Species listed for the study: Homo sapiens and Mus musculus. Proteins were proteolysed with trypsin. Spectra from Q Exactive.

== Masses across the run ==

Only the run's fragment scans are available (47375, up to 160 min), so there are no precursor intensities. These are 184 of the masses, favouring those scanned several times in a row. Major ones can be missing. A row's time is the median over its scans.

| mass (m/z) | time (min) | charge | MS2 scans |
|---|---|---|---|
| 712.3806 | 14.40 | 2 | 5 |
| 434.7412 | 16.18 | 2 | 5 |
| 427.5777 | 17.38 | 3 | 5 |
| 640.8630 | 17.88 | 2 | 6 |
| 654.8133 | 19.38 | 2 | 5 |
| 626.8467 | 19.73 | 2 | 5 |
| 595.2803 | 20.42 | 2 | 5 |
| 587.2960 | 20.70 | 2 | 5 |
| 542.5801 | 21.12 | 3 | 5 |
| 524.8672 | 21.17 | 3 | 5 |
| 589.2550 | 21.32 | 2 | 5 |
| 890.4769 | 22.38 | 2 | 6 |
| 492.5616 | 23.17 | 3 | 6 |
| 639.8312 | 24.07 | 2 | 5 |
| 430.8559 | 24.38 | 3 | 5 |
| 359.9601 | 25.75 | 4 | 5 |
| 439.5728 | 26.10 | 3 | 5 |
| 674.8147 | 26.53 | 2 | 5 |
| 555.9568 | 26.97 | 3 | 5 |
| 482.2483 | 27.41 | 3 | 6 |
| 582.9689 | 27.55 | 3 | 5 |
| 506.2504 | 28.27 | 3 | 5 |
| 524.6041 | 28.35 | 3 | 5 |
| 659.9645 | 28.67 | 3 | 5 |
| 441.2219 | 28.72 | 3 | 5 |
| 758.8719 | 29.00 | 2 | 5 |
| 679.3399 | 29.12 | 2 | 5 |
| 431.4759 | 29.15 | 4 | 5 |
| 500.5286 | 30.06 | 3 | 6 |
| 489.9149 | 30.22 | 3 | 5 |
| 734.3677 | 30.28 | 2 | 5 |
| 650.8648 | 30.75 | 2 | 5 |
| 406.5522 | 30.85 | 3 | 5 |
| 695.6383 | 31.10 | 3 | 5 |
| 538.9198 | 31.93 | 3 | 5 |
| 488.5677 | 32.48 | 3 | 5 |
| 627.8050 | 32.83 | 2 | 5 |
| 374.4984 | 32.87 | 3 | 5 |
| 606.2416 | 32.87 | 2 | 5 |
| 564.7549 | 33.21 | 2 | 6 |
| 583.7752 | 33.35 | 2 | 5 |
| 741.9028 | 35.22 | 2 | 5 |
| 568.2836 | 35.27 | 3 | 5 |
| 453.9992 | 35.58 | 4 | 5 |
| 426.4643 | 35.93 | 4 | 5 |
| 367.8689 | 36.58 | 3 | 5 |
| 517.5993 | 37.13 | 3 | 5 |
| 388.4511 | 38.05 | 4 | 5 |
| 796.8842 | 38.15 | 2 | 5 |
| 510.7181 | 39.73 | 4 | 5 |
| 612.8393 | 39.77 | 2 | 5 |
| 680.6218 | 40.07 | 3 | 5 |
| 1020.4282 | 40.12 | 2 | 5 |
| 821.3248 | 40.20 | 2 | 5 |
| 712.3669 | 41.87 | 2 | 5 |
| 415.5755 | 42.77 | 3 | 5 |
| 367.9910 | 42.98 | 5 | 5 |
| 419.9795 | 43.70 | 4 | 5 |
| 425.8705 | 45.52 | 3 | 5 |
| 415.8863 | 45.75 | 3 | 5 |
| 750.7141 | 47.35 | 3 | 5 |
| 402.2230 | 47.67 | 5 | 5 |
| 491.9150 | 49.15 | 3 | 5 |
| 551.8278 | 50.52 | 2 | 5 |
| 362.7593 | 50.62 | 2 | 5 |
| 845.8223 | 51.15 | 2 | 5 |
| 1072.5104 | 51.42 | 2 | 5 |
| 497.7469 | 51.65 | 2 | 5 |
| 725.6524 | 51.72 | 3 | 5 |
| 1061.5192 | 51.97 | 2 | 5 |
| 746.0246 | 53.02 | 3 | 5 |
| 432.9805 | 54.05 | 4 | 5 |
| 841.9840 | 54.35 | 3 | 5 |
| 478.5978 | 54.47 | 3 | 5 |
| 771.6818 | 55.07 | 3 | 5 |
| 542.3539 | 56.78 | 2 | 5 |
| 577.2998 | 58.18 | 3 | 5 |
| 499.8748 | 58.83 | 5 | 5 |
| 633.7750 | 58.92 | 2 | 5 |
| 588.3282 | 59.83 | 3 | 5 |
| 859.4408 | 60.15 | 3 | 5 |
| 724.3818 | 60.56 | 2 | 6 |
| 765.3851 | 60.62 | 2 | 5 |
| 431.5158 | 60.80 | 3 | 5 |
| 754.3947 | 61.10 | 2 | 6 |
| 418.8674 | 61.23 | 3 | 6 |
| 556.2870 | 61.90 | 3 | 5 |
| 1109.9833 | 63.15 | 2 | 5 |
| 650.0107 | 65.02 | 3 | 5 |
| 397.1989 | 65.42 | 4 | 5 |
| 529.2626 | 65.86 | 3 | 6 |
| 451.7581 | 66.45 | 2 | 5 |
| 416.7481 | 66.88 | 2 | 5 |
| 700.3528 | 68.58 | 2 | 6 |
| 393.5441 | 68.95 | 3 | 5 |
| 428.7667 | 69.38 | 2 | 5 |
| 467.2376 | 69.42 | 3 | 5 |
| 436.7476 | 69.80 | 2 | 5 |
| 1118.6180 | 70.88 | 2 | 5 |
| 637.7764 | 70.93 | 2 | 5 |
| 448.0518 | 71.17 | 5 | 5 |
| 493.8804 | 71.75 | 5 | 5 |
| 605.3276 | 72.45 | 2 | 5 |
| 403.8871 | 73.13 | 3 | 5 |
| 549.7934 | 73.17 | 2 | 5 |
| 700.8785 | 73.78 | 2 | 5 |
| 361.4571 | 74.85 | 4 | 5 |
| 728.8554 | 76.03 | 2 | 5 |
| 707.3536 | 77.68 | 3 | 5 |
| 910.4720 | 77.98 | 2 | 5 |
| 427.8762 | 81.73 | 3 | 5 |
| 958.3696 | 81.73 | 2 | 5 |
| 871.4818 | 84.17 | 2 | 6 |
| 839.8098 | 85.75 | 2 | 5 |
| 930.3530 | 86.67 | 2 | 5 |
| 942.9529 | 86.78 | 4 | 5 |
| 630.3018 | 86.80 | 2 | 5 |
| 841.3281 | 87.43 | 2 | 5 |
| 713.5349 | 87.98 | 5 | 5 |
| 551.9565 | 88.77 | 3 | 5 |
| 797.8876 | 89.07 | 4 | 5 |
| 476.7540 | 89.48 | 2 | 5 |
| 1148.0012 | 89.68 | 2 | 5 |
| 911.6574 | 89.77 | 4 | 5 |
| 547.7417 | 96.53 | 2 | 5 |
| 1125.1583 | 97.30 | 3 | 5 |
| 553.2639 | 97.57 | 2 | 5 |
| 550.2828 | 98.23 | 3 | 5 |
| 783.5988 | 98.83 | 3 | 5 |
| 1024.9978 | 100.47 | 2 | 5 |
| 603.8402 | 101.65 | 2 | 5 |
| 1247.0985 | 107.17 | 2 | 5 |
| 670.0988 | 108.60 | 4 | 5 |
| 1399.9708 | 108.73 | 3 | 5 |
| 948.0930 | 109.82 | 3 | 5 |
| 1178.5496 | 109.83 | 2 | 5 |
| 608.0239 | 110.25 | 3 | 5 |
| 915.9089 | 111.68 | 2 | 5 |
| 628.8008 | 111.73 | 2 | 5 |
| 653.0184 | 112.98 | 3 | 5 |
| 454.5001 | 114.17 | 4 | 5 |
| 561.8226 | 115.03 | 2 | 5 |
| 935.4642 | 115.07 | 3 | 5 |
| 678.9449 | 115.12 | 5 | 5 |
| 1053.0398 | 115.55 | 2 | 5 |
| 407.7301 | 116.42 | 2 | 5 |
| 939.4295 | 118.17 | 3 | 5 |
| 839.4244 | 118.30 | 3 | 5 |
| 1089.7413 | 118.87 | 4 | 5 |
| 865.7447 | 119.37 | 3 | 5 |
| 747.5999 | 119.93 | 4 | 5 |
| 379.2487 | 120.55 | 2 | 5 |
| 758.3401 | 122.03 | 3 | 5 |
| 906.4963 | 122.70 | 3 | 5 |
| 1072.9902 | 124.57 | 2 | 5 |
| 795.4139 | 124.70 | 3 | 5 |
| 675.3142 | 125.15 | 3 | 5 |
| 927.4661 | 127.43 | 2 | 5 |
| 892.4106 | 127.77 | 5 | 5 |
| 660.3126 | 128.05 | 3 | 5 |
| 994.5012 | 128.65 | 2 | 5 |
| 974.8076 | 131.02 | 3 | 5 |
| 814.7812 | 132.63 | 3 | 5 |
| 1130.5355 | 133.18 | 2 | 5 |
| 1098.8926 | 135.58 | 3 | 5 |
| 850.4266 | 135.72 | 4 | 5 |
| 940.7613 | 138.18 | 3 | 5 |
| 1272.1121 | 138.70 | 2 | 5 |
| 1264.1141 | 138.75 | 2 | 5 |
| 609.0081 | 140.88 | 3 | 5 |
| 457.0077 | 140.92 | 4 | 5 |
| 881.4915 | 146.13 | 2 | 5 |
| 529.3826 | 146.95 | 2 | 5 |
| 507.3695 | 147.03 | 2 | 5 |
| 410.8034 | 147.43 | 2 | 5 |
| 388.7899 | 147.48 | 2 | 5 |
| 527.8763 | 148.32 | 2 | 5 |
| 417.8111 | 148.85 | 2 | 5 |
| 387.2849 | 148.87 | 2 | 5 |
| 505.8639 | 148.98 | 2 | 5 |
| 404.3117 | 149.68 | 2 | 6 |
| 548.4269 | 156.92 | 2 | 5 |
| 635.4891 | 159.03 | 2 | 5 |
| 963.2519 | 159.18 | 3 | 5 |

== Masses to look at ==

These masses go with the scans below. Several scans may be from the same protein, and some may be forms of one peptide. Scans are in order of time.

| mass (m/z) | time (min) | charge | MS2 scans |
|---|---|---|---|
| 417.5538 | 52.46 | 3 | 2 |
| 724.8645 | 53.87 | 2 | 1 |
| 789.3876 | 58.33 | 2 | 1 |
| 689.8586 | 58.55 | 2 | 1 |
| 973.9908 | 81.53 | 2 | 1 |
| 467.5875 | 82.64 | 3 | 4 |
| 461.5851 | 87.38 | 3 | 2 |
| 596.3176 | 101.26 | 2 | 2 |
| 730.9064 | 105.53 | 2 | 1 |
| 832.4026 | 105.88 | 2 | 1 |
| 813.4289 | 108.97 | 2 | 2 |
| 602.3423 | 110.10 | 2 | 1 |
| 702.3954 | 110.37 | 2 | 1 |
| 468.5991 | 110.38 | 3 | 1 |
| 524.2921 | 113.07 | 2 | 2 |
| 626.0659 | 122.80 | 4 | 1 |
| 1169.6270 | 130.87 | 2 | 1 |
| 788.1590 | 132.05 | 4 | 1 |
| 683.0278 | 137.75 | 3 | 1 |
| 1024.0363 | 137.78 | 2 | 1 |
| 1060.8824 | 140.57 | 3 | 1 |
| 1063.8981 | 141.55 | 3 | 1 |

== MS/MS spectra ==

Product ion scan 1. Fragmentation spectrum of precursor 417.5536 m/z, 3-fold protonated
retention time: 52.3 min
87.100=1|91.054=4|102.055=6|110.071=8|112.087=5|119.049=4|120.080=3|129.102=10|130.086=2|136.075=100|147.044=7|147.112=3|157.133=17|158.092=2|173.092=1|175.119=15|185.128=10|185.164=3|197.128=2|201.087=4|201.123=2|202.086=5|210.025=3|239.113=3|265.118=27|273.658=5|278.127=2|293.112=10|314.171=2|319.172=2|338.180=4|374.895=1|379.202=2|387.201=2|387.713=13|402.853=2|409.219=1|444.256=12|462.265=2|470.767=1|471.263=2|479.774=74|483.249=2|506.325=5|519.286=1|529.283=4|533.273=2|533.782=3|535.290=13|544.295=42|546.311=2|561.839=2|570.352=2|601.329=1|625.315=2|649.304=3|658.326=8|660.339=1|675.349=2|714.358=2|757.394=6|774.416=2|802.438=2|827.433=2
Interpretation: YEALVETNRR
Confidence: 99%
From: Keratin, type I cuticular Ha1 (KRT31, Q15323, Homo sapiens) (or a close relative), a common contaminant
Fragment matches:
136.075,immonium Y
479.774,y8++
544.295,y9++
265.118,a2+
157.133,internal AL-CO
175.119,y1+
535.290,y9-H2O++
387.713,y6++
444.256,y7++
293.112,b2+
185.128,internal AL
658.326,y5-NH3+
757.394,y6-NH3+
102.055,immonium E
112.087,immonium R-NH3
273.658,y4++
201.087,internal EA
338.180,y5++
529.283,y4-NH3+
471.263,y8-NH3++
314.171,internal EAL
774.416,y6+
546.311,y4+
158.092,y1-NH3+
379.202,y6-NH3++
675.349,y5+
173.092,internal EA-CO
470.767,y8-H2O++

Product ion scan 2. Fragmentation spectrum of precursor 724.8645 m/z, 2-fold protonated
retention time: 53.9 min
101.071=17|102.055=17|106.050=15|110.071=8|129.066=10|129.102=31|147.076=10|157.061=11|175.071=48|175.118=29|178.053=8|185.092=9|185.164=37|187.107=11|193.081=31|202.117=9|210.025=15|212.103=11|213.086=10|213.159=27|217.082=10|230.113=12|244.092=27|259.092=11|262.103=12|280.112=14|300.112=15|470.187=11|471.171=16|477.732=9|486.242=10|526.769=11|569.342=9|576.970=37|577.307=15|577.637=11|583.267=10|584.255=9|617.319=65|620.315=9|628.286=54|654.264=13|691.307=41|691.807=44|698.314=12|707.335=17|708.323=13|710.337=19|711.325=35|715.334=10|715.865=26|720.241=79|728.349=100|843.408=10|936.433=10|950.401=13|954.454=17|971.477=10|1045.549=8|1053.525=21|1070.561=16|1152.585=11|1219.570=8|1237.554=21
Interpretation: QTEELNKQVVSSS
Confidence: 99%
From: Keratin, type I cuticular Ha1 (KRT31, Q15323, Homo sapiens) (or a close relative), a common contaminant
Fragment matches:
175.071,y2-H2O+
193.081,y2+
715.865,prec-H2O++
1053.525,b9-NH3+
954.454,b8-NH3+
101.071,a1+
102.055,immonium E
471.171,b4-NH3+
1070.561,b9+
106.050,y1+
280.112,y3+
262.103,y3-H2O+
230.113,b2+
526.769,b9-H2O++
1152.585,b10-NH3+
212.103,b2-H2O+
470.187,b4-H2O+
715.334,b6+
486.242,b8++
843.408,b7+
971.477,b8+
213.086,b2-NH3+
583.267,b5-H2O+
584.255,b5-NH3+
477.732,b8-NH3++
202.117,a2+
620.315,b11-NH3++

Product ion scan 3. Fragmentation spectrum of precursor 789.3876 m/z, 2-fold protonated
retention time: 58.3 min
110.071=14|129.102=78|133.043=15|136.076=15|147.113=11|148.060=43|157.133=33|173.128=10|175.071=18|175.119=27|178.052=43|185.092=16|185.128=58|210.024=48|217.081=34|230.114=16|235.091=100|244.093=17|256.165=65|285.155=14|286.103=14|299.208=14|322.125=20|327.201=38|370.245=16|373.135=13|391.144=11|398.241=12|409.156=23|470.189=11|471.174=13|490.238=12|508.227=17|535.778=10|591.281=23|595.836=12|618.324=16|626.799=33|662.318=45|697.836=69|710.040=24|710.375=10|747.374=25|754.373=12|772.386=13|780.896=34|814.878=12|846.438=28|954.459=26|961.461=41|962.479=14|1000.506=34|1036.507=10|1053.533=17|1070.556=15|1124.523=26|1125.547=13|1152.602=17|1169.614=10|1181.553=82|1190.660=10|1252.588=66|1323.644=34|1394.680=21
Relative to scan 2, the neutral mass is about 129.05 Da heavier. Shared peaks include scan 2's b2+ and b9+. Moved by the same mass: that scan's y1+ to 235.091 (y2+ here), y2+ to 322.125 (y3+ here), y3+ to 409.156 (y4+ here).
Interpretation: QTEELNKQVVSSSE
Confidence: 90%
From: Keratin, type I cuticular Ha1 (KRT31, Q15323, Homo sapiens) (or a close relative), a common contaminant
Fragment matches:
235.091,y2+
148.060,y1+
327.201,internal QVV
217.081,y2-H2O+
954.459,b8-NH3+
409.156,y4+
322.125,y3+
508.227,y5+
1053.533,b9-NH3+
1152.602,b10-NH3+
230.114,b2+
1070.556,b9+
471.174,b4-NH3+
470.189,b4-H2O+
391.144,y4-H2O+
535.778,b9++
1169.614,b10+

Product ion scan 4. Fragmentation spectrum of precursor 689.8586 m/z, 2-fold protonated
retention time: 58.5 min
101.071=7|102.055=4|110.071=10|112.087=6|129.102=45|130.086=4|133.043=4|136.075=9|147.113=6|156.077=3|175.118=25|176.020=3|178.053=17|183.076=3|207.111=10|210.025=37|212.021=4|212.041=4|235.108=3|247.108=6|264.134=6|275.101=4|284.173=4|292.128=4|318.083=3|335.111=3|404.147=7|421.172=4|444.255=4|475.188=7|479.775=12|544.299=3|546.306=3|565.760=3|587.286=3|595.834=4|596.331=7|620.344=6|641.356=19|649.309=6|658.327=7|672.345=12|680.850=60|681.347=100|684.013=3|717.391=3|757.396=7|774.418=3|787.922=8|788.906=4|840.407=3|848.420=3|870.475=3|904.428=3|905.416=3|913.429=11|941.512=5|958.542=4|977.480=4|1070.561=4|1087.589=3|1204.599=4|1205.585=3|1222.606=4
Against scan 1, the neutral mass is about 128.06 Da heavier. Shared peaks include scan 1's y1+, y4+, y6+, y7++, y8++ and y9++. Moved by the same mass: that scan's b2+ to 421.172 (b3+ here).
Interpretation: QYEALVETNRR
Confidence: 99%
From: Keratin, type I cuticular Ha1 (KRT31, Q15323, Homo sapiens) (or a close relative), a common contaminant
Fragment matches:
681.347,prec-NH3++
680.850,prec-H2O++
175.118,y1+
479.775,y8++
136.075,immonium Y
757.396,y6-NH3+
404.147,b3-NH3+
475.188,b4-NH3+
658.327,y5-NH3+
101.071,a1+
264.134,a2+
112.087,immonium R-NH3
941.512,y8-NH3+
421.172,b3+
444.255,y7++
102.055,immonium E
275.101,b2-NH3+
958.542,y8+
1204.599,b10+
292.128,b2+
1070.561,y9-NH3+
546.306,y4+
870.475,y7-NH3+
774.418,y6+
544.299,y9++
587.286,b5-H2O+
1087.589,y9+

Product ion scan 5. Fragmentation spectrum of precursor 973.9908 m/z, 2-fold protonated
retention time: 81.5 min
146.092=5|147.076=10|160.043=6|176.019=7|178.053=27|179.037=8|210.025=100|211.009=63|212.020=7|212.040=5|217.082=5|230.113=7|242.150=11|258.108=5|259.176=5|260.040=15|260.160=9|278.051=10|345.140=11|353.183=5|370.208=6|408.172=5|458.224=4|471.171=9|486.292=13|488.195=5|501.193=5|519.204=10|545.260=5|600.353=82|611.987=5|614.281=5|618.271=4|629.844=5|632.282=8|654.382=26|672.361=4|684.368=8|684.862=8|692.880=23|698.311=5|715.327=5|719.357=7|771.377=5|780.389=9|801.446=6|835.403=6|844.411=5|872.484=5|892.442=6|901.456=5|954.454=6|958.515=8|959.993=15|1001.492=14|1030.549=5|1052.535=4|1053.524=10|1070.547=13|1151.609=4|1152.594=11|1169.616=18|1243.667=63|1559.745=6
Relative to scan 3, the neutral mass is about 369.21 Da heavier. Shared peaks include scan 3's b2+, b9+ and b10+.
Interpretation: QTEELNKQVVSSSEQLQ
Confidence: 99%
From: Keratin, type I cuticular Ha1 (KRT31, Q15323, Homo sapiens) (or a close relative), a common contaminant
Fragment matches:
1169.616,b10+
1070.547,b9+
242.150,y2-H2O+
1152.594,b10-NH3+
1053.524,b9-NH3+
147.076,y1+
260.160,y2+
780.389,b14++
471.171,b4-NH3+
230.113,b2+
954.454,b8-NH3+
1559.745,b14+
370.208,y3-H2O+
835.403,b15-H2O++
892.442,b16-NH3++
771.377,b14-H2O++
488.195,b4+
715.327,b6+
844.411,b15++
901.456,y16-NH3++
1151.609,b10-H2O+
1052.535,b9-H2O+

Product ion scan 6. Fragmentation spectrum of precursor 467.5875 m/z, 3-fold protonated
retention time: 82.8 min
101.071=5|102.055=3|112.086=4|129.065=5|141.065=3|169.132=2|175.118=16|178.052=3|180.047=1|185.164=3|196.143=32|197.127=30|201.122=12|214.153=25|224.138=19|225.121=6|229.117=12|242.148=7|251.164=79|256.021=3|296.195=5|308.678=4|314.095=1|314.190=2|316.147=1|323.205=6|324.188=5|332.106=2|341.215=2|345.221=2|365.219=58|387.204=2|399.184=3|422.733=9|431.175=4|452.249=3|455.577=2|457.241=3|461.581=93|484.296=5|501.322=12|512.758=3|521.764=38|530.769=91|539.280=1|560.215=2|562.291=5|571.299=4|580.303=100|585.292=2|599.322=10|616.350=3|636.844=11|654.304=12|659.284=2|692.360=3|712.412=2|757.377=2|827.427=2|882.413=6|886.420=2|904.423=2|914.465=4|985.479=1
Interpretation: QLVESDIN(deam)GLRR
Confidence: 50%
Could also be: QLVESDLN(deam)GLRR (prob. 50%)
The sequence fits with Ile and with Leu.
From: Keratin, type I cuticular Ha1 (KRT31, Q15323, Homo sapiens) (or a close relative), a common contaminant
Fragment matches, taking the likeliest candidate:
580.303,y10++
461.581,prec-H2O+++
530.769,y9++
251.164,y4++
365.219,y6++
521.764,y9-H2O++
214.153,a2+
224.138,b2-H2O+
175.118,y1+
201.122,internal VE-CO
229.117,internal VE
654.304,b6-H2O+
501.322,y4+
636.844,y11++
599.322,y5-NH3+
422.733,y7++
242.148,b2+
225.121,b2-NH3+
882.413,b8-H2O+
323.205,b3-H2O+
484.296,y4-NH3+
101.071,a1+
324.188,b3-NH3+
112.086,immonium R-NH3
914.465,y8-NH3+
308.678,y5++
571.299,y10-H2O++
431.175,internal VESD
102.055,immonium E
452.249,b4-H2O+
616.350,y5+
457.241,y8-H2O++
387.204,y10+++
341.215,b3+
332.106,internal ESD
827.427,y7-NH3+
314.190,y2-NH3+
314.095,internal ESD-H2O
539.280,b5-H2O+
316.147,internal VES

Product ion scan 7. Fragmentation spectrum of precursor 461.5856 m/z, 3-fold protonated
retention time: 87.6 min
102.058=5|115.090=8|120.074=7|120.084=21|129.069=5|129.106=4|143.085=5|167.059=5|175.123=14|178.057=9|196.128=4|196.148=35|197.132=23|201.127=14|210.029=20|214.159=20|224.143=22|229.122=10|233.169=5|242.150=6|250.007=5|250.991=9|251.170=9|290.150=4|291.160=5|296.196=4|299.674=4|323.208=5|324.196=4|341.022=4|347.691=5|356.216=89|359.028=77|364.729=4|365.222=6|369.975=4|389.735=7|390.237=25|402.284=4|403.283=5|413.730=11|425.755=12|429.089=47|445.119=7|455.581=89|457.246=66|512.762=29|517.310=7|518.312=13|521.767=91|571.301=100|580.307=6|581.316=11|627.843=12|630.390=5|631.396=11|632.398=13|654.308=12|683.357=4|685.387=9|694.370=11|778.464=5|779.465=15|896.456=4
Interpretation: unassigned

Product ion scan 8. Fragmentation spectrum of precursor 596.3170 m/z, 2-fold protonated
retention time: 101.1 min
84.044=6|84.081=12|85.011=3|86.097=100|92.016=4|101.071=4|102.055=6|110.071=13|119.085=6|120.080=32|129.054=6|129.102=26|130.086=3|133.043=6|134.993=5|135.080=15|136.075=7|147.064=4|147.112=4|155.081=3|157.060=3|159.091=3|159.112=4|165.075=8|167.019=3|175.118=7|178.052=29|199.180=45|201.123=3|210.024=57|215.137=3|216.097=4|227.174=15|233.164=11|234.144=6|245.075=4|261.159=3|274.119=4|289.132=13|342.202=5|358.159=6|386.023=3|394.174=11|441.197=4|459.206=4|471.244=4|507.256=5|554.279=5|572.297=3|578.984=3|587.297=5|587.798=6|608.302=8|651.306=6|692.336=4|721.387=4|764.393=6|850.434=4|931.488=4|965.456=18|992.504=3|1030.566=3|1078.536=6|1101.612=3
Interpretation: ILDELTLC(cam)KS
Confidence: 99%
From: Keratin, type I cuticular Ha1 (KRT31, Q15323, Homo sapiens) (or a close relative), a common contaminant
Fragment matches:
86.097,immonium L/I
199.180,a2+
965.456,y8+
227.174,b2+
84.081,immonium K-NH3
394.174,y3+
608.302,y5+
234.144,y2+
1078.536,y9+
84.044,immonium E-H2O
102.055,immonium E
358.159,internal LDE
587.798,prec-NH3++
133.043,immonium C(cam)
507.256,y4+
342.202,b3+
850.434,y7+
721.387,y6+
459.206,internal DELT
471.244,b4+

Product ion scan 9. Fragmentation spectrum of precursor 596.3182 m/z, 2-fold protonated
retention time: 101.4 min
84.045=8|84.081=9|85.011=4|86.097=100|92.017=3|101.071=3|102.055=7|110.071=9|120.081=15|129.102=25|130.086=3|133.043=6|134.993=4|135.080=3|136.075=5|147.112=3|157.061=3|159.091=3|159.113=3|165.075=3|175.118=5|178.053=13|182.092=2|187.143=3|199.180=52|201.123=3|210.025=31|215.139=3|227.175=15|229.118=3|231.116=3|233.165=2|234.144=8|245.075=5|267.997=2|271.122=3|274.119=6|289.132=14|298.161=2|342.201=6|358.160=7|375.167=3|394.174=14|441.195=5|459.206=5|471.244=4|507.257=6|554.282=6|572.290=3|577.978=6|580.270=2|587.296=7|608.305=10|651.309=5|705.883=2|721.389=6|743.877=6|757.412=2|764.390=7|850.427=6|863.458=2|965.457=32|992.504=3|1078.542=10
The same precursor as scan 8 and at about the same time. Recurring here: scan 8's y2+, y3+, y4+, y5+, y6+, y7+, y8+ and y9+.
Interpretation: ILDELTLC(cam)KS
Confidence: 99%
From: Keratin, type I cuticular Ha1 (KRT31, Q15323, Homo sapiens) (or a close relative), a common contaminant
Fragment matches:
86.097,immonium L/I
199.180,a2+
965.457,y8+
227.175,b2+
394.174,y3+
289.132,internal C(cam)K
608.305,y5+
1078.542,y9+
84.081,immonium K-NH3
234.144,y2+
84.045,immonium E-H2O
358.160,internal LDE
102.055,immonium E
274.119,internal LC(cam)
850.427,y7+
342.201,b3+
133.043,immonium C(cam)
507.257,y4+
721.389,y6+
245.075,internal DE
459.206,internal DELT
471.244,b4+
375.167,internal TLC(cam)
229.118,internal LD
187.143,internal LT-CO
215.139,internal LT
201.123,internal LD-CO

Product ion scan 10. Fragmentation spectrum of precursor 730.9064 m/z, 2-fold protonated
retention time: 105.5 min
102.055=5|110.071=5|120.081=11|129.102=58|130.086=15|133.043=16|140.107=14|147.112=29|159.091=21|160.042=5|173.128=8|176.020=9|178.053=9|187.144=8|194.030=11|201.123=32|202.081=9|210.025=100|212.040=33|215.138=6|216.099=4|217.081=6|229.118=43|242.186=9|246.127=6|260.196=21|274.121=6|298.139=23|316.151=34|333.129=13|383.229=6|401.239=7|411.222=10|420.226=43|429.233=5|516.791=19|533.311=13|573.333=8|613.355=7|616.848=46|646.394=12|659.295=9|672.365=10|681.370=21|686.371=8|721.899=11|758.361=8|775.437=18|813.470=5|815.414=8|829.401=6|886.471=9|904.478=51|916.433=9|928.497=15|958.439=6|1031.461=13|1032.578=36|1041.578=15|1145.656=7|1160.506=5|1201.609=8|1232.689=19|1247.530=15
Interpretation: VESLKEELIC(cam)LK
Confidence: 50%
Could also be: VESLKEELLC(cam)LK (prob. 50%)
The sequence fits with Ile and with Leu.
From: Keratin, type I cuticular Ha1 (KRT31, Q15323, Homo sapiens) (or a close relative), a common contaminant
Fragment matches, taking the likeliest candidate:
129.102,y1-H2O+
904.478,y7+
616.848,y10++
229.118,b2+
420.226,y3+
1032.578,y8+
316.151,b3+
201.123,a2+
147.112,y1+
298.139,b3-H2O+
681.370,y11++
260.196,y2+
516.791,y8++
1232.689,y10+
775.437,y6+
133.043,immonium C(cam)
928.497,b8+
130.086,y1-NH3+
1041.578,b9+
533.311,y4+
646.394,y5+
721.899,prec-H2O++
672.365,y11-H2O++
411.222,b4-H2O+
242.186,y2-H2O+
886.471,y7-H2O+
815.414,b7+
686.371,b6+
1201.609,b10+
573.333,y9++
401.239,a4+
1145.656,y9+
274.121,internal IC(cam)
246.127,internal IC(cam)-CO
217.081,internal ES
429.233,b4+
102.055,immonium E

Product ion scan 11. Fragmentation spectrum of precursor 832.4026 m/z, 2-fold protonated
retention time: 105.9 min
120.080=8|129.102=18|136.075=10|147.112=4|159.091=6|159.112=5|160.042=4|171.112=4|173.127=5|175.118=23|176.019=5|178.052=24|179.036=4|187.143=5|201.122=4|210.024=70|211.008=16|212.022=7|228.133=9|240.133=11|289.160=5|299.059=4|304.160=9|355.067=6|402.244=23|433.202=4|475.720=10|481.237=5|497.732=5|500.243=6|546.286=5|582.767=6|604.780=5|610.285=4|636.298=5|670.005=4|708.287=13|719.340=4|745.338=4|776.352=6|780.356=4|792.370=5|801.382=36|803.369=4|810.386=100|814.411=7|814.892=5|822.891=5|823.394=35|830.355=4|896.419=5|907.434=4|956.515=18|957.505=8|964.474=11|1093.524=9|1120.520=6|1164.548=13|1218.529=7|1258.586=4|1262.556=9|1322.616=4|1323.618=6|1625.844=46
Interpretation: LNVEVDAAPTVDLNR + a calcium ion in place of two protons (+37.947 Da) (site open)
Confidence: 40%
Could also be: something unlisted (prob. 60%)
From: Keratin, type I cuticular Ha1 (KRT31, Q15323, Homo sapiens) (or a close relative), a common contaminant, if the peptide is right
Fragment matches:
823.394,prec-H2O++
402.244,y3+
175.118,y1+
956.515,y9+
708.287,b6+
240.133,internal AAP
228.133,b2+
1262.556,b12+
500.243,y4-NH3+
604.780,y11++
289.160,y2+

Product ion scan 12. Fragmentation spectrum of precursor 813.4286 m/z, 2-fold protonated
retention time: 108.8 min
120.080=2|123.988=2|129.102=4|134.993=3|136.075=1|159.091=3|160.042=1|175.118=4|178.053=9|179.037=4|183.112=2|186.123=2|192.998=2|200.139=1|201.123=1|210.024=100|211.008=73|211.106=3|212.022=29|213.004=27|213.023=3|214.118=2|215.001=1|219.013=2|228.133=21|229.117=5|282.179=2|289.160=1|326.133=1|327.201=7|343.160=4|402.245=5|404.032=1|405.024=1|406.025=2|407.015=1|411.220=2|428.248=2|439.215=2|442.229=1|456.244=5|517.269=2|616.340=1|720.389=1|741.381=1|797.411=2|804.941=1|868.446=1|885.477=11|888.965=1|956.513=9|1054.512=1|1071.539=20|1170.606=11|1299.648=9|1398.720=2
Interpretation: LNVEVDAAPTVDLNR
Confidence: 99%
From: Keratin, type I cuticular Ha1 (KRT31, Q15323, Homo sapiens) (or a close relative), a common contaminant
Fragment matches:
228.133,b2+
1071.539,y10+
885.477,y8+
1170.606,y11+
956.513,y9+
1299.648,y12+
327.201,b3+
456.244,b4+
402.245,y3+
175.118,y1+
343.160,internal NVE
211.106,b2-NH3+
1398.720,y13+
428.248,a4+
439.215,b4-NH3+
797.411,y7-NH3+
517.269,y4+
200.139,a2+
442.229,internal NVEV
1054.512,y10-NH3+
289.160,y2+
741.381,b7+
616.340,y5+
868.446,y8-NH3+

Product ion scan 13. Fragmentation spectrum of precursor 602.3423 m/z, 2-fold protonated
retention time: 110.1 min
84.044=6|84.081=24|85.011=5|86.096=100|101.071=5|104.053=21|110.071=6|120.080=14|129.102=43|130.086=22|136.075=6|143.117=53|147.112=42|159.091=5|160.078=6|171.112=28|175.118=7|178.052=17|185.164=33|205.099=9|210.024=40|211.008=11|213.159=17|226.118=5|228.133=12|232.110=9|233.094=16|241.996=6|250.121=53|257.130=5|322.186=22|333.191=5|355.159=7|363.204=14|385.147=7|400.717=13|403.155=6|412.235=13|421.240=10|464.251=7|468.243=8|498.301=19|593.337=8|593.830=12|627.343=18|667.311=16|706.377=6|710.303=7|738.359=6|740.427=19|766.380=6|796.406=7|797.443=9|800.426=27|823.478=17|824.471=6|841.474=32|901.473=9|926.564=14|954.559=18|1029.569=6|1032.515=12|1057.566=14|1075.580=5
Interpretation: RILDELTLCK
Confidence: 99%
From: Keratin, type I cuticular Ha1 (KRT31, Q15323, Homo sapiens) (or a close relative), a common contaminant
Fragment matches:
86.096,immonium L/I
250.121,y2+
129.102,y1-H2O+
147.112,y1+
841.474,b7+
84.081,immonium K-NH3
130.086,y1-NH3+
498.301,b4+
740.427,b6+
954.559,b8+
627.343,b5+
233.094,y2-NH3+
363.204,y3+
1057.566,b9+
926.564,a8+
412.235,b7-H2O++
593.830,prec-NH3++
421.240,b7++
232.110,y2-H2O+
593.337,prec-H2O++
464.251,y4+
706.377,y6+
84.044,immonium E-H2O
1029.569,y9-H2O+

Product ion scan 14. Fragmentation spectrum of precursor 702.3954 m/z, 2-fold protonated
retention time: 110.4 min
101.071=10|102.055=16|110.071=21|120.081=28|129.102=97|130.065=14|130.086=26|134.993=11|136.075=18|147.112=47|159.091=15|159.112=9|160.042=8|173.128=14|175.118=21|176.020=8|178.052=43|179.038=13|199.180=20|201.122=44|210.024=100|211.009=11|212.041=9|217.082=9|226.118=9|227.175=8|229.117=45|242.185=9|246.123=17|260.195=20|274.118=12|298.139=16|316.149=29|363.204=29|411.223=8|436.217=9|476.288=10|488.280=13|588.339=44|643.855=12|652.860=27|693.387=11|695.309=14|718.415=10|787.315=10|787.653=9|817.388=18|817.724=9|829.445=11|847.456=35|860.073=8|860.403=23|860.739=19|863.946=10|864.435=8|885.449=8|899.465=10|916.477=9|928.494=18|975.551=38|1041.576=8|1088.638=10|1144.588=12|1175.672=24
Interpretation: VESLKEELICLK
Confidence: 50%
Could also be: VESLKEELLCLK (prob. 50%)
The sequence fits with Ile and with Leu.
From: Keratin, type I cuticular Ha1 (KRT31, Q15323, Homo sapiens) (or a close relative), a common contaminant
Fragment matches, taking the likeliest candidate:
129.102,y1-H2O+
147.112,y1+
229.117,b2+
201.122,a2+
588.339,y10++
975.551,y8+
847.456,y7+
363.204,y3+
316.149,b3+
652.860,y11++
130.086,y1-NH3+
1175.672,y10+
199.180,internal LI-CO
260.195,y2+
928.494,b8+
298.139,b3-H2O+
102.055,immonium E
488.280,y8++
1144.588,b10+
643.855,y11-H2O++
693.387,prec-H2O++
829.445,y7-H2O+
476.288,y4+
718.415,y6+
1088.638,y9+
242.185,y2-H2O+
217.082,internal ES
1041.576,b9+
411.223,b4-H2O+
227.175,internal LI

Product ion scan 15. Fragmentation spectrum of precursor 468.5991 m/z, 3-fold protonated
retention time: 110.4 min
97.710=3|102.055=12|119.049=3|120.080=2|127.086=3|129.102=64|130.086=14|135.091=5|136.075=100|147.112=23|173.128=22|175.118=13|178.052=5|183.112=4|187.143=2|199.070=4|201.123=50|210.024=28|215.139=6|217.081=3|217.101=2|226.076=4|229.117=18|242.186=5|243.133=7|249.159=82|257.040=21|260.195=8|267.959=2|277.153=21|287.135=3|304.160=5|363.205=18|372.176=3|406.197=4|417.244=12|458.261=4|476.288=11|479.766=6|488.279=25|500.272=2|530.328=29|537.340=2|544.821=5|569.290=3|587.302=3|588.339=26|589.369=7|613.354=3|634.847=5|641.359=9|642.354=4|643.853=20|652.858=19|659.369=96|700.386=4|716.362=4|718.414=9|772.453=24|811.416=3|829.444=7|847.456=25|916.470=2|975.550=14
Interpretation: VESLKEELICLK
Confidence: 50%
Could also be: VESLKEELLCLK (prob. 50%)
The sequence fits with Ile and with Leu.
From: Keratin, type I cuticular Ha1 (KRT31, Q15323, Homo sapiens) (or a close relative), a common contaminant
Fragment matches, taking the likeliest candidate:
129.102,y1-H2O+
201.123,a2+
588.339,y10++
488.279,y8++
847.456,y7+
147.112,y1+
643.853,y11-H2O++
652.858,y11++
229.117,b2+
363.205,y3+
975.550,y8+
130.086,y1-NH3+
102.055,immonium E
476.288,y4+
718.414,y6+
260.195,y2+
829.444,y7-H2O+
589.369,y5+
479.766,y8-NH3++
242.186,y2-H2O+
544.821,y9++
458.261,internal ESLK
372.176,internal EEL
500.272,internal LKEE

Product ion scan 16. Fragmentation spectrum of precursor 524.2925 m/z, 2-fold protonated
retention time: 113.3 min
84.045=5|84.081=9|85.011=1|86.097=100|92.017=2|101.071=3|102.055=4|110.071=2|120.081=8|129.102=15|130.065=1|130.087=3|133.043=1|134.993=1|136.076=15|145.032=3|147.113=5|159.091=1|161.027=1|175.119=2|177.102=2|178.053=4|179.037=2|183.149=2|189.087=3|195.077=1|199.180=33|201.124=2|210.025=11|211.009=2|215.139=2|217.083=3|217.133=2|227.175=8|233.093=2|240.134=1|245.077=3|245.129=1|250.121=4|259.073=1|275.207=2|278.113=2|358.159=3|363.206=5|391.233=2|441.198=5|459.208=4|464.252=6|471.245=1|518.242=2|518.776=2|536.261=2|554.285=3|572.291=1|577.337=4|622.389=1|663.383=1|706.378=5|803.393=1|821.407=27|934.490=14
Compared with scan 8, this peptide measures about 144.05 Da lighter. The peaks in common include scan 8's b2+ and b4+. Moved by the same mass: that scan's y3+ to 250.121 (y2+ here), y4+ to 363.206 (y3+ here), y5+ to 464.252 (y4+ here), y6+ to 577.337 (y5+ here), y7+ to 706.378 (y6+ here).
Interpretation: ILDELTLCK
Confidence: 99%
From: Keratin, type I cuticular Ha1 (KRT31, Q15323, Homo sapiens) (or a close relative), a common contaminant
Fragment matches:
86.097,immonium L/I
199.180,a2+
821.407,y7+
129.102,y1-H2O+
934.490,y8+
84.081,immonium K-NH3
227.175,b2+
464.252,y4+
147.113,y1+
363.206,y3+
84.045,immonium E-H2O
706.378,y6+
102.055,immonium E
459.208,internal DELT
250.121,y2+
577.337,y5+
358.159,internal LDE
245.077,internal DE
217.083,internal DE-CO
130.087,y1-NH3+
215.139,internal LT
233.093,y2-NH3+
803.393,y7-H2O+
471.245,b4+

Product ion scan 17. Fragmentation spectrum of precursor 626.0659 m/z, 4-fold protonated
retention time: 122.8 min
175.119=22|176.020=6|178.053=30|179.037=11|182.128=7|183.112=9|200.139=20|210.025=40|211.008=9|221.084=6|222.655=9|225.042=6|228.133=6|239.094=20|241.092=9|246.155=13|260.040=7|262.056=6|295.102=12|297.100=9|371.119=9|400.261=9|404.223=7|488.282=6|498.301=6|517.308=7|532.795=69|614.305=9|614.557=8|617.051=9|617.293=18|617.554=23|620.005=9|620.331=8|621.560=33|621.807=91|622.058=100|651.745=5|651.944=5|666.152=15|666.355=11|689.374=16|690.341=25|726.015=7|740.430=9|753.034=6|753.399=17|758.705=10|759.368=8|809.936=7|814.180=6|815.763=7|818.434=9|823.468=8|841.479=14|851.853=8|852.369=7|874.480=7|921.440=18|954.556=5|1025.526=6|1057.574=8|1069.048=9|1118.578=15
Interpretation: unassigned

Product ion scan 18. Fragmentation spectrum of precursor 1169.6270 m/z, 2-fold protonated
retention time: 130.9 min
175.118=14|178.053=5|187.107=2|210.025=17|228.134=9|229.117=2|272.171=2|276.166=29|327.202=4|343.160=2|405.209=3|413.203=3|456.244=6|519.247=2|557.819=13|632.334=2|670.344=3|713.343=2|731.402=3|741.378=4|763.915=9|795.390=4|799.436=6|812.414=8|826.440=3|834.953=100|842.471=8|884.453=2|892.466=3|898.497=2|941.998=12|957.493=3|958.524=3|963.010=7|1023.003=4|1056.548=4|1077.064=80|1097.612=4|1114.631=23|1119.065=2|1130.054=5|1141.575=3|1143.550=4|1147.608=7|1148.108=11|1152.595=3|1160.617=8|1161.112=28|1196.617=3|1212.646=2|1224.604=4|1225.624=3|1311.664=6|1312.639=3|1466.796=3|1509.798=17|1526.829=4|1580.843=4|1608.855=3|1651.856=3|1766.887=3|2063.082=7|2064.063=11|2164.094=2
Relative to scan 12, the neutral mass is about 712.40 Da heavier. The peaks in common include scan 12's b2+, b3+, b4+, b7+ and y1+. Shifted by that mass: that scan's y3+ to 1114.631 (y9+ here).
Interpretation: LNVEVDAAPTVDLNRVLNETR
Confidence: 99%
From: Keratin, type I cuticular Ha1 (KRT31, Q15323, Homo sapiens) (or a close relative), a common contaminant
Fragment matches:
834.953,y15++
276.166,y2+
1161.112,prec-NH3++
1114.631,y9+
1509.798,y13-NH3+
175.118,y1+
941.998,y17++
763.915,y13++
228.134,b2+
812.414,b8+
1160.617,prec-H2O++
2063.082,b19+
456.244,b4+
799.436,y14++
1097.612,y9-NH3+
1526.829,y13+
1580.843,y14-NH3+
327.202,b3+
795.390,b8-NH3+
1224.604,b12+
741.378,b7+
731.402,y6+
892.466,y16++
1766.887,y16-NH3+
413.203,internal PTVD
405.209,y3+
826.440,y15-NH3++
1196.617,a12+
958.524,b18-H2O++
670.344,b6+
1651.856,y15-NH3+
519.247,y4+
343.160,internal NVE
632.334,y5+
229.117,internal VE

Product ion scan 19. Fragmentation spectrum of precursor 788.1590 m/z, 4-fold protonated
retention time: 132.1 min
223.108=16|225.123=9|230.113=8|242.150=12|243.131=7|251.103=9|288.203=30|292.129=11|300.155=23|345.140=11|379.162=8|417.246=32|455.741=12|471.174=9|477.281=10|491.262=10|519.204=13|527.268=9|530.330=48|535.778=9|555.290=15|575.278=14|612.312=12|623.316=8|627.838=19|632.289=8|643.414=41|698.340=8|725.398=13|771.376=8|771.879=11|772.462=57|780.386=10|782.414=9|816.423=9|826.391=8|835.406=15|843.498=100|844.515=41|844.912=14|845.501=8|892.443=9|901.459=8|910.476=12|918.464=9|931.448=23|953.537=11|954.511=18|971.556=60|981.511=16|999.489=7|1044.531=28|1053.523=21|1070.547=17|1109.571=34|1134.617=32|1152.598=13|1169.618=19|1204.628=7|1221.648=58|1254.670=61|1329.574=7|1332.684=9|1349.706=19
Against scan 5, this peptide measures about 1202.64 Da heavier. Recurring here: that scan's b2+, b9+, b10+ and b14++. Shifted by that mass: that scan's y1+ to 1349.706 (y11+ here).
Interpretation: QTEELNKQVVSSSEQLQSYQAEIIELR
Confidence: 99%
From: Keratin, type I cuticular Ha1 (KRT31, Q15323, Homo sapiens) (or a close relative), a common contaminant
Fragment matches:
843.498,y7+
971.556,y8+
1221.648,y10+
772.462,y6+
530.330,y4+
643.414,y5+
1134.617,y9+
417.246,y3+
288.203,y2+
1053.523,b9-NH3+
1169.618,b10+
1349.706,y11+
1070.547,b9+
223.108,internal SY-CO
835.406,b15-H2O++
1152.598,b10-NH3+
242.150,internal QL
953.537,y8-H2O+
345.140,internal SEQ
292.129,internal YQ
771.879,b14-H2O++ 13C
780.386,b14++
535.778,b9++
471.174,b4-NH3+
892.443,b16-NH3++
527.268,b9-NH3++
251.103,internal SY
1332.684,y11-NH3+
230.113,b2+
771.376,b14-H2O++
826.391,b7-NH3+
379.162,internal QSY
1204.628,y10-NH3+
999.489,b18-H2O++

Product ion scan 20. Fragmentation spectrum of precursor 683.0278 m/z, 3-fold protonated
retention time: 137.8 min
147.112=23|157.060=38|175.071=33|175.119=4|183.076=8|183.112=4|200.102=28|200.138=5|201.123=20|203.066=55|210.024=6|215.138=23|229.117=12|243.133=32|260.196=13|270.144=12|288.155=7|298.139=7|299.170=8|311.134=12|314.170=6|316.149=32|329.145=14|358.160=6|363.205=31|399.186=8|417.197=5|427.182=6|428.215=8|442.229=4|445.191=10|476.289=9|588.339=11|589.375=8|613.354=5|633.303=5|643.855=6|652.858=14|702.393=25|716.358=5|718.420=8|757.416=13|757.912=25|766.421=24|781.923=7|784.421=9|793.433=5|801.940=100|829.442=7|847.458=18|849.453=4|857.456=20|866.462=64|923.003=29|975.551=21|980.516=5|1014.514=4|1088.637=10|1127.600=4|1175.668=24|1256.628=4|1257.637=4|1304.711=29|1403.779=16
Interpretation: SDLEAQVESLKEELLCLK
Confidence: 50%
Could also be: SDLEAQVESLKEELICLK (prob. 50%)
The sequence fits with Ile and with Leu.
From: Keratin, type I cuticular Ha1 (KRT31, Q15323, Homo sapiens) (or a close relative), a common contaminant
Fragment matches, taking the likeliest candidate:
801.940,y14++
866.462,y15++
203.066,b2+
175.071,a2+
243.133,internal LE
316.149,b3+
363.205,y3+
923.003,y16++
1304.711,y11+
200.102,internal AQ
702.393,y12++
757.912,y13-NH3++
1175.668,y10+
766.421,y13++
147.112,y1+
215.138,internal LE-CO
975.551,y8+
201.123,internal SL
857.456,y15-H2O++
847.458,y7+
1403.779,y12+
329.145,internal EAQ
652.858,y11++
260.196,y2+
757.416,y13-H2O++
311.134,internal EAQ-H2O
229.117,internal DL
588.339,y10++
445.191,b4+
1088.637,y9+
476.289,y4+
718.420,y6+
299.170,internal AQV
589.375,y5+
428.215,internal EAQV
829.442,y7-H2O+
298.139,b3-H2O+
288.155,a3+
314.170,internal LEA
427.182,b4-H2O+
643.855,y11-H2O++
358.160,internal DLE
417.197,a4+
980.516,y17++
793.433,y14-NH3++
183.112,internal SL-H2O
442.229,internal LEAQ

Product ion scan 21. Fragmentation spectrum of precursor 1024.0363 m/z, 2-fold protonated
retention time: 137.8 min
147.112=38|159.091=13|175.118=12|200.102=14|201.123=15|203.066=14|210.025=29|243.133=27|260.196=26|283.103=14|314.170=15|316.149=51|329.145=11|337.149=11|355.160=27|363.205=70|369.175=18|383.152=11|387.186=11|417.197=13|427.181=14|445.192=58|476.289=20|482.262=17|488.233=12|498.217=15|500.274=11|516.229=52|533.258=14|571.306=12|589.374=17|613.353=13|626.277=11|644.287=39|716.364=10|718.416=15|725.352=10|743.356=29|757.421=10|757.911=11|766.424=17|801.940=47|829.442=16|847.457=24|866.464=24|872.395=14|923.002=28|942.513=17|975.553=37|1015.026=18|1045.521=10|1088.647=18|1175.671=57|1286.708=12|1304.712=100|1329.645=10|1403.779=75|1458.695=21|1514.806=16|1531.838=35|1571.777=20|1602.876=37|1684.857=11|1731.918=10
Interpretation: SDLEAQVESLKEELLCLK
Confidence: 50%
Could also be: SDLEAQVESLKEELICLK (prob. 50%)
The sequence fits with Ile and with Leu.
From: Keratin, type I cuticular Ha1 (KRT31, Q15323, Homo sapiens) (or a close relative), a common contaminant
Fragment matches, taking the likeliest candidate:
1304.712,y11+
1403.779,y12+
363.205,y3+
445.192,b4+
1175.671,y10+
516.229,b5+
316.149,b3+
801.940,y14++
644.287,b6+
147.112,y1+
1602.876,y14+
975.553,y8+
1531.838,y13+
743.356,b7+
923.002,y16++
243.133,internal LE
260.196,y2+
866.464,y15++
847.457,y7+
1458.695,b13+
476.289,y4+
1571.777,b14+
1015.026,prec-H2O++
369.175,internal KEE-H2O
1088.647,y9+
589.374,y5+
766.424,y13++
1514.806,y13-NH3+
829.442,y7-H2O+
314.170,internal LEA
201.123,internal SL
498.217,b5-H2O+
718.416,y6+
203.066,b2+
427.181,b4-H2O+
200.102,internal AQ
872.395,b8+
417.197,a4+
488.233,a5+
1286.708,y11-H2O+
387.186,internal KEE
757.911,y13-NH3++
1684.857,b15+
626.277,b6-H2O+
329.145,internal EAQ
500.274,internal LKEE
757.421,y13-H2O++
1329.645,b12+
1731.918,y15+
725.352,b7-H2O+

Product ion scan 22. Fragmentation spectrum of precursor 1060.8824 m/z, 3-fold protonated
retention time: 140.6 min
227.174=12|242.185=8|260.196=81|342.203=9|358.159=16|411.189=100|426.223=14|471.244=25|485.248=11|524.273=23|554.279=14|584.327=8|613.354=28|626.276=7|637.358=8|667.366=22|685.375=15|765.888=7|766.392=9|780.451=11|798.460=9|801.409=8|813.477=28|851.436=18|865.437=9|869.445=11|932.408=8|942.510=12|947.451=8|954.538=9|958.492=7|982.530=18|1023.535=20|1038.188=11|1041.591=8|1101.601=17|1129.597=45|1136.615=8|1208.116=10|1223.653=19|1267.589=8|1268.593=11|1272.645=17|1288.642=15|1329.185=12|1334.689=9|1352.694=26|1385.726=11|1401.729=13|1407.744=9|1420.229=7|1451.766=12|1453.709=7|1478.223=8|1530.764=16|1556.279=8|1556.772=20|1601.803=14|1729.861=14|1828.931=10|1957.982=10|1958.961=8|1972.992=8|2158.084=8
Interpretation: ILDELTLC(cam)KSDLEAQVESLKEELLC(triox)LK
Confidence: 45%
Could also be: ILDELTLC(cam)KSDLEAQVESLKEELIC(triox)LK (prob. 45%)
The sequence fits with Ile and with Leu.
From: Keratin, type I cuticular Ha1 (KRT31, Q15323, Homo sapiens) (or a close relative), a common contaminant
Fragment matches, taking the likeliest candidate:
411.189,y3+
260.196,y2+
1352.694,y11+
471.244,b4+
524.273,y4+
667.366,b6-H2O+
1023.535,y8+
1223.653,y10+
1272.645,b22++
1530.764,b13+
358.159,internal LDE
685.375,b6+
1288.642,b11+
1601.803,b14+
1729.861,b15+
1401.729,b12+
1451.766,y12+
1329.185,b23++
227.174,b2+
780.451,b7-H2O+
1385.726,b24++
1828.931,b16+
1208.116,b21++
1957.982,b17+
342.203,b3+
865.437,b15++
798.460,b7+
766.392,y6+
1334.689,y11-H2O+
1136.615,y9+
637.358,y5+
584.327,b5+
801.409,b14++
2158.084,b19+
242.185,y2-H2O+
1420.229,y24++
958.492,b8+
765.888,b13++

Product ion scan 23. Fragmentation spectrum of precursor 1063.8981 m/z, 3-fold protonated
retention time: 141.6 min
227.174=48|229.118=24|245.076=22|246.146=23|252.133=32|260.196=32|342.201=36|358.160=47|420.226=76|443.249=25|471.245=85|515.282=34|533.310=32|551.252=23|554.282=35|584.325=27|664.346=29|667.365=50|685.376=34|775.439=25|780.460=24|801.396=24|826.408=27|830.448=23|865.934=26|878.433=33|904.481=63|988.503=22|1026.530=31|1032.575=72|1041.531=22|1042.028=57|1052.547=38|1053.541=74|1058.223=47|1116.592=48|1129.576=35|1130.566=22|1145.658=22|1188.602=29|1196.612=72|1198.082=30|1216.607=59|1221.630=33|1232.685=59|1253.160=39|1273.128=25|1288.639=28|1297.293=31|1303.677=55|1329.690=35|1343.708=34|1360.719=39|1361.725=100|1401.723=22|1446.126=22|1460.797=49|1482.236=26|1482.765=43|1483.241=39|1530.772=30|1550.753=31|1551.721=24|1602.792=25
Interpretation: ILDELTLC(cam)KSDLEAQVESLKEELLC(cam)LK
Confidence: 50%
Could also be: ILDELTLC(cam)KSDLEAQVESLKEELIC(cam)LK (prob. 50%)
The sequence fits with Ile and with Leu.
From: Keratin, type I cuticular Ha1 (KRT31, Q15323, Homo sapiens) (or a close relative), a common contaminant
Fragment matches, taking the likeliest candidate:
1361.725,y11+
471.245,b4+
420.226,y3+
1196.612,y20++
1032.575,y8+
904.481,y7+
1232.685,y10+
1303.677,y22++
667.365,b6-H2O+
1460.797,y12+
1116.592,y19++
227.174,b2+
358.160,internal LDE
1058.223,prec-NH3+++
1253.160,y21++
1052.547,y18++
342.201,b3+
685.376,b6+
1343.708,y11-H2O+
533.310,y4+
260.196,y2+
1530.772,b13+
1288.639,b11+
584.325,b5+
1482.236,y25++
443.249,a4+
775.439,y6+
229.118,internal LD
801.396,b14++
780.460,b7-H2O+
830.448,y14++
1145.658,y9+
1401.723,b12+
245.076,internal DE
988.503,y25+++

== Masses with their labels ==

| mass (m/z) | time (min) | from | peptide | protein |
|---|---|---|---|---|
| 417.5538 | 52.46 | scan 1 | YEALVETNRR | KRT31 of Homo sapiens (or a close relative), a contaminant |
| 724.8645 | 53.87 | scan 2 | QTEELNKQVVSSS | KRT31 of Homo sapiens (or a close relative), a contaminant |
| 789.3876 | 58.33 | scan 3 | QTEELNKQVVSSSE | KRT31 of Homo sapiens (or a close relative), a contaminant |
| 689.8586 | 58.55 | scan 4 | QYEALVETNRR | KRT31 of Homo sapiens (or a close relative), a contaminant |
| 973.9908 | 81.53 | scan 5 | QTEELNKQVVSSSEQLQ | KRT31 of Homo sapiens (or a close relative), a contaminant |
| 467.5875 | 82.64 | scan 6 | QLVESDIN(deam)GLRR (I or L uncertain) | KRT31 of Homo sapiens (or a close relative), a contaminant |
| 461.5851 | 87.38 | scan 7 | not assigned | - |
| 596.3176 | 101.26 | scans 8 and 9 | ILDELTLC(cam)KS | KRT31 of Homo sapiens (or a close relative), a contaminant |
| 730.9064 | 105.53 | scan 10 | VESLKEELIC(cam)LK (I or L uncertain) | KRT31 of Homo sapiens (or a close relative), a contaminant |
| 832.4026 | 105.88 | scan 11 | LNVEVDAAPTVDLNR plus a calcium ion in place of two protons (+37.947 Da), site not determined (only a guess) | KRT31 of Homo sapiens (or a close relative), a contaminant, if the peptide is right |
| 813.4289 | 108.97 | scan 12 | LNVEVDAAPTVDLNR | KRT31 of Homo sapiens (or a close relative), a contaminant |
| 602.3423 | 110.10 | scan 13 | RILDELTLCK | KRT31 of Homo sapiens (or a close relative), a contaminant |
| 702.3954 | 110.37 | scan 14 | VESLKEELICLK (I or L uncertain) | KRT31 of Homo sapiens (or a close relative), a contaminant |
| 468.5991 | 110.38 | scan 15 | VESLKEELICLK (I or L uncertain) | KRT31 of Homo sapiens (or a close relative), a contaminant |
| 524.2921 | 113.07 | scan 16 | ILDELTLCK | KRT31 of Homo sapiens (or a close relative), a contaminant |
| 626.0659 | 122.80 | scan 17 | not assigned | - |
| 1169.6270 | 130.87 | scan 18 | LNVEVDAAPTVDLNRVLNETR | KRT31 of Homo sapiens (or a close relative), a contaminant |
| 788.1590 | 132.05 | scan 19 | QTEELNKQVVSSSEQLQSYQAEIIELR | KRT31 of Homo sapiens (or a close relative), a contaminant |
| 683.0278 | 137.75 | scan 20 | SDLEAQVESLKEELLCLK (I or L uncertain) | KRT31 of Homo sapiens (or a close relative), a contaminant |
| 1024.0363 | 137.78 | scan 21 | SDLEAQVESLKEELLCLK (I or L uncertain) | KRT31 of Homo sapiens (or a close relative), a contaminant |
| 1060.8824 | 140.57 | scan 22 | ILDELTLC(cam)KSDLEAQVESLKEELLC(triox)LK (I or L uncertain) | KRT31 of Homo sapiens (or a close relative), a contaminant |
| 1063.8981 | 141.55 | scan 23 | ILDELTLC(cam)KSDLEAQVESLKEELLC(cam)LK (I or L uncertain) | KRT31 of Homo sapiens (or a close relative), a contaminant |

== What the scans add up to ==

- Scans 1, 2, 3, 4, 5, 6, 8, 9, 10, 12, 13, 14, 15, 16, 18, 19, 20, 21, 22 and 23: 15 peptides of Keratin, type I cuticular Ha1 (KRT31, Q15323, Homo sapiens), a common contaminant. These scans cover residues 153-191, 209-229, 231-241 and 250-276 of its 416 residues. Each could also come from a close relative. Scan 11 may belong here too.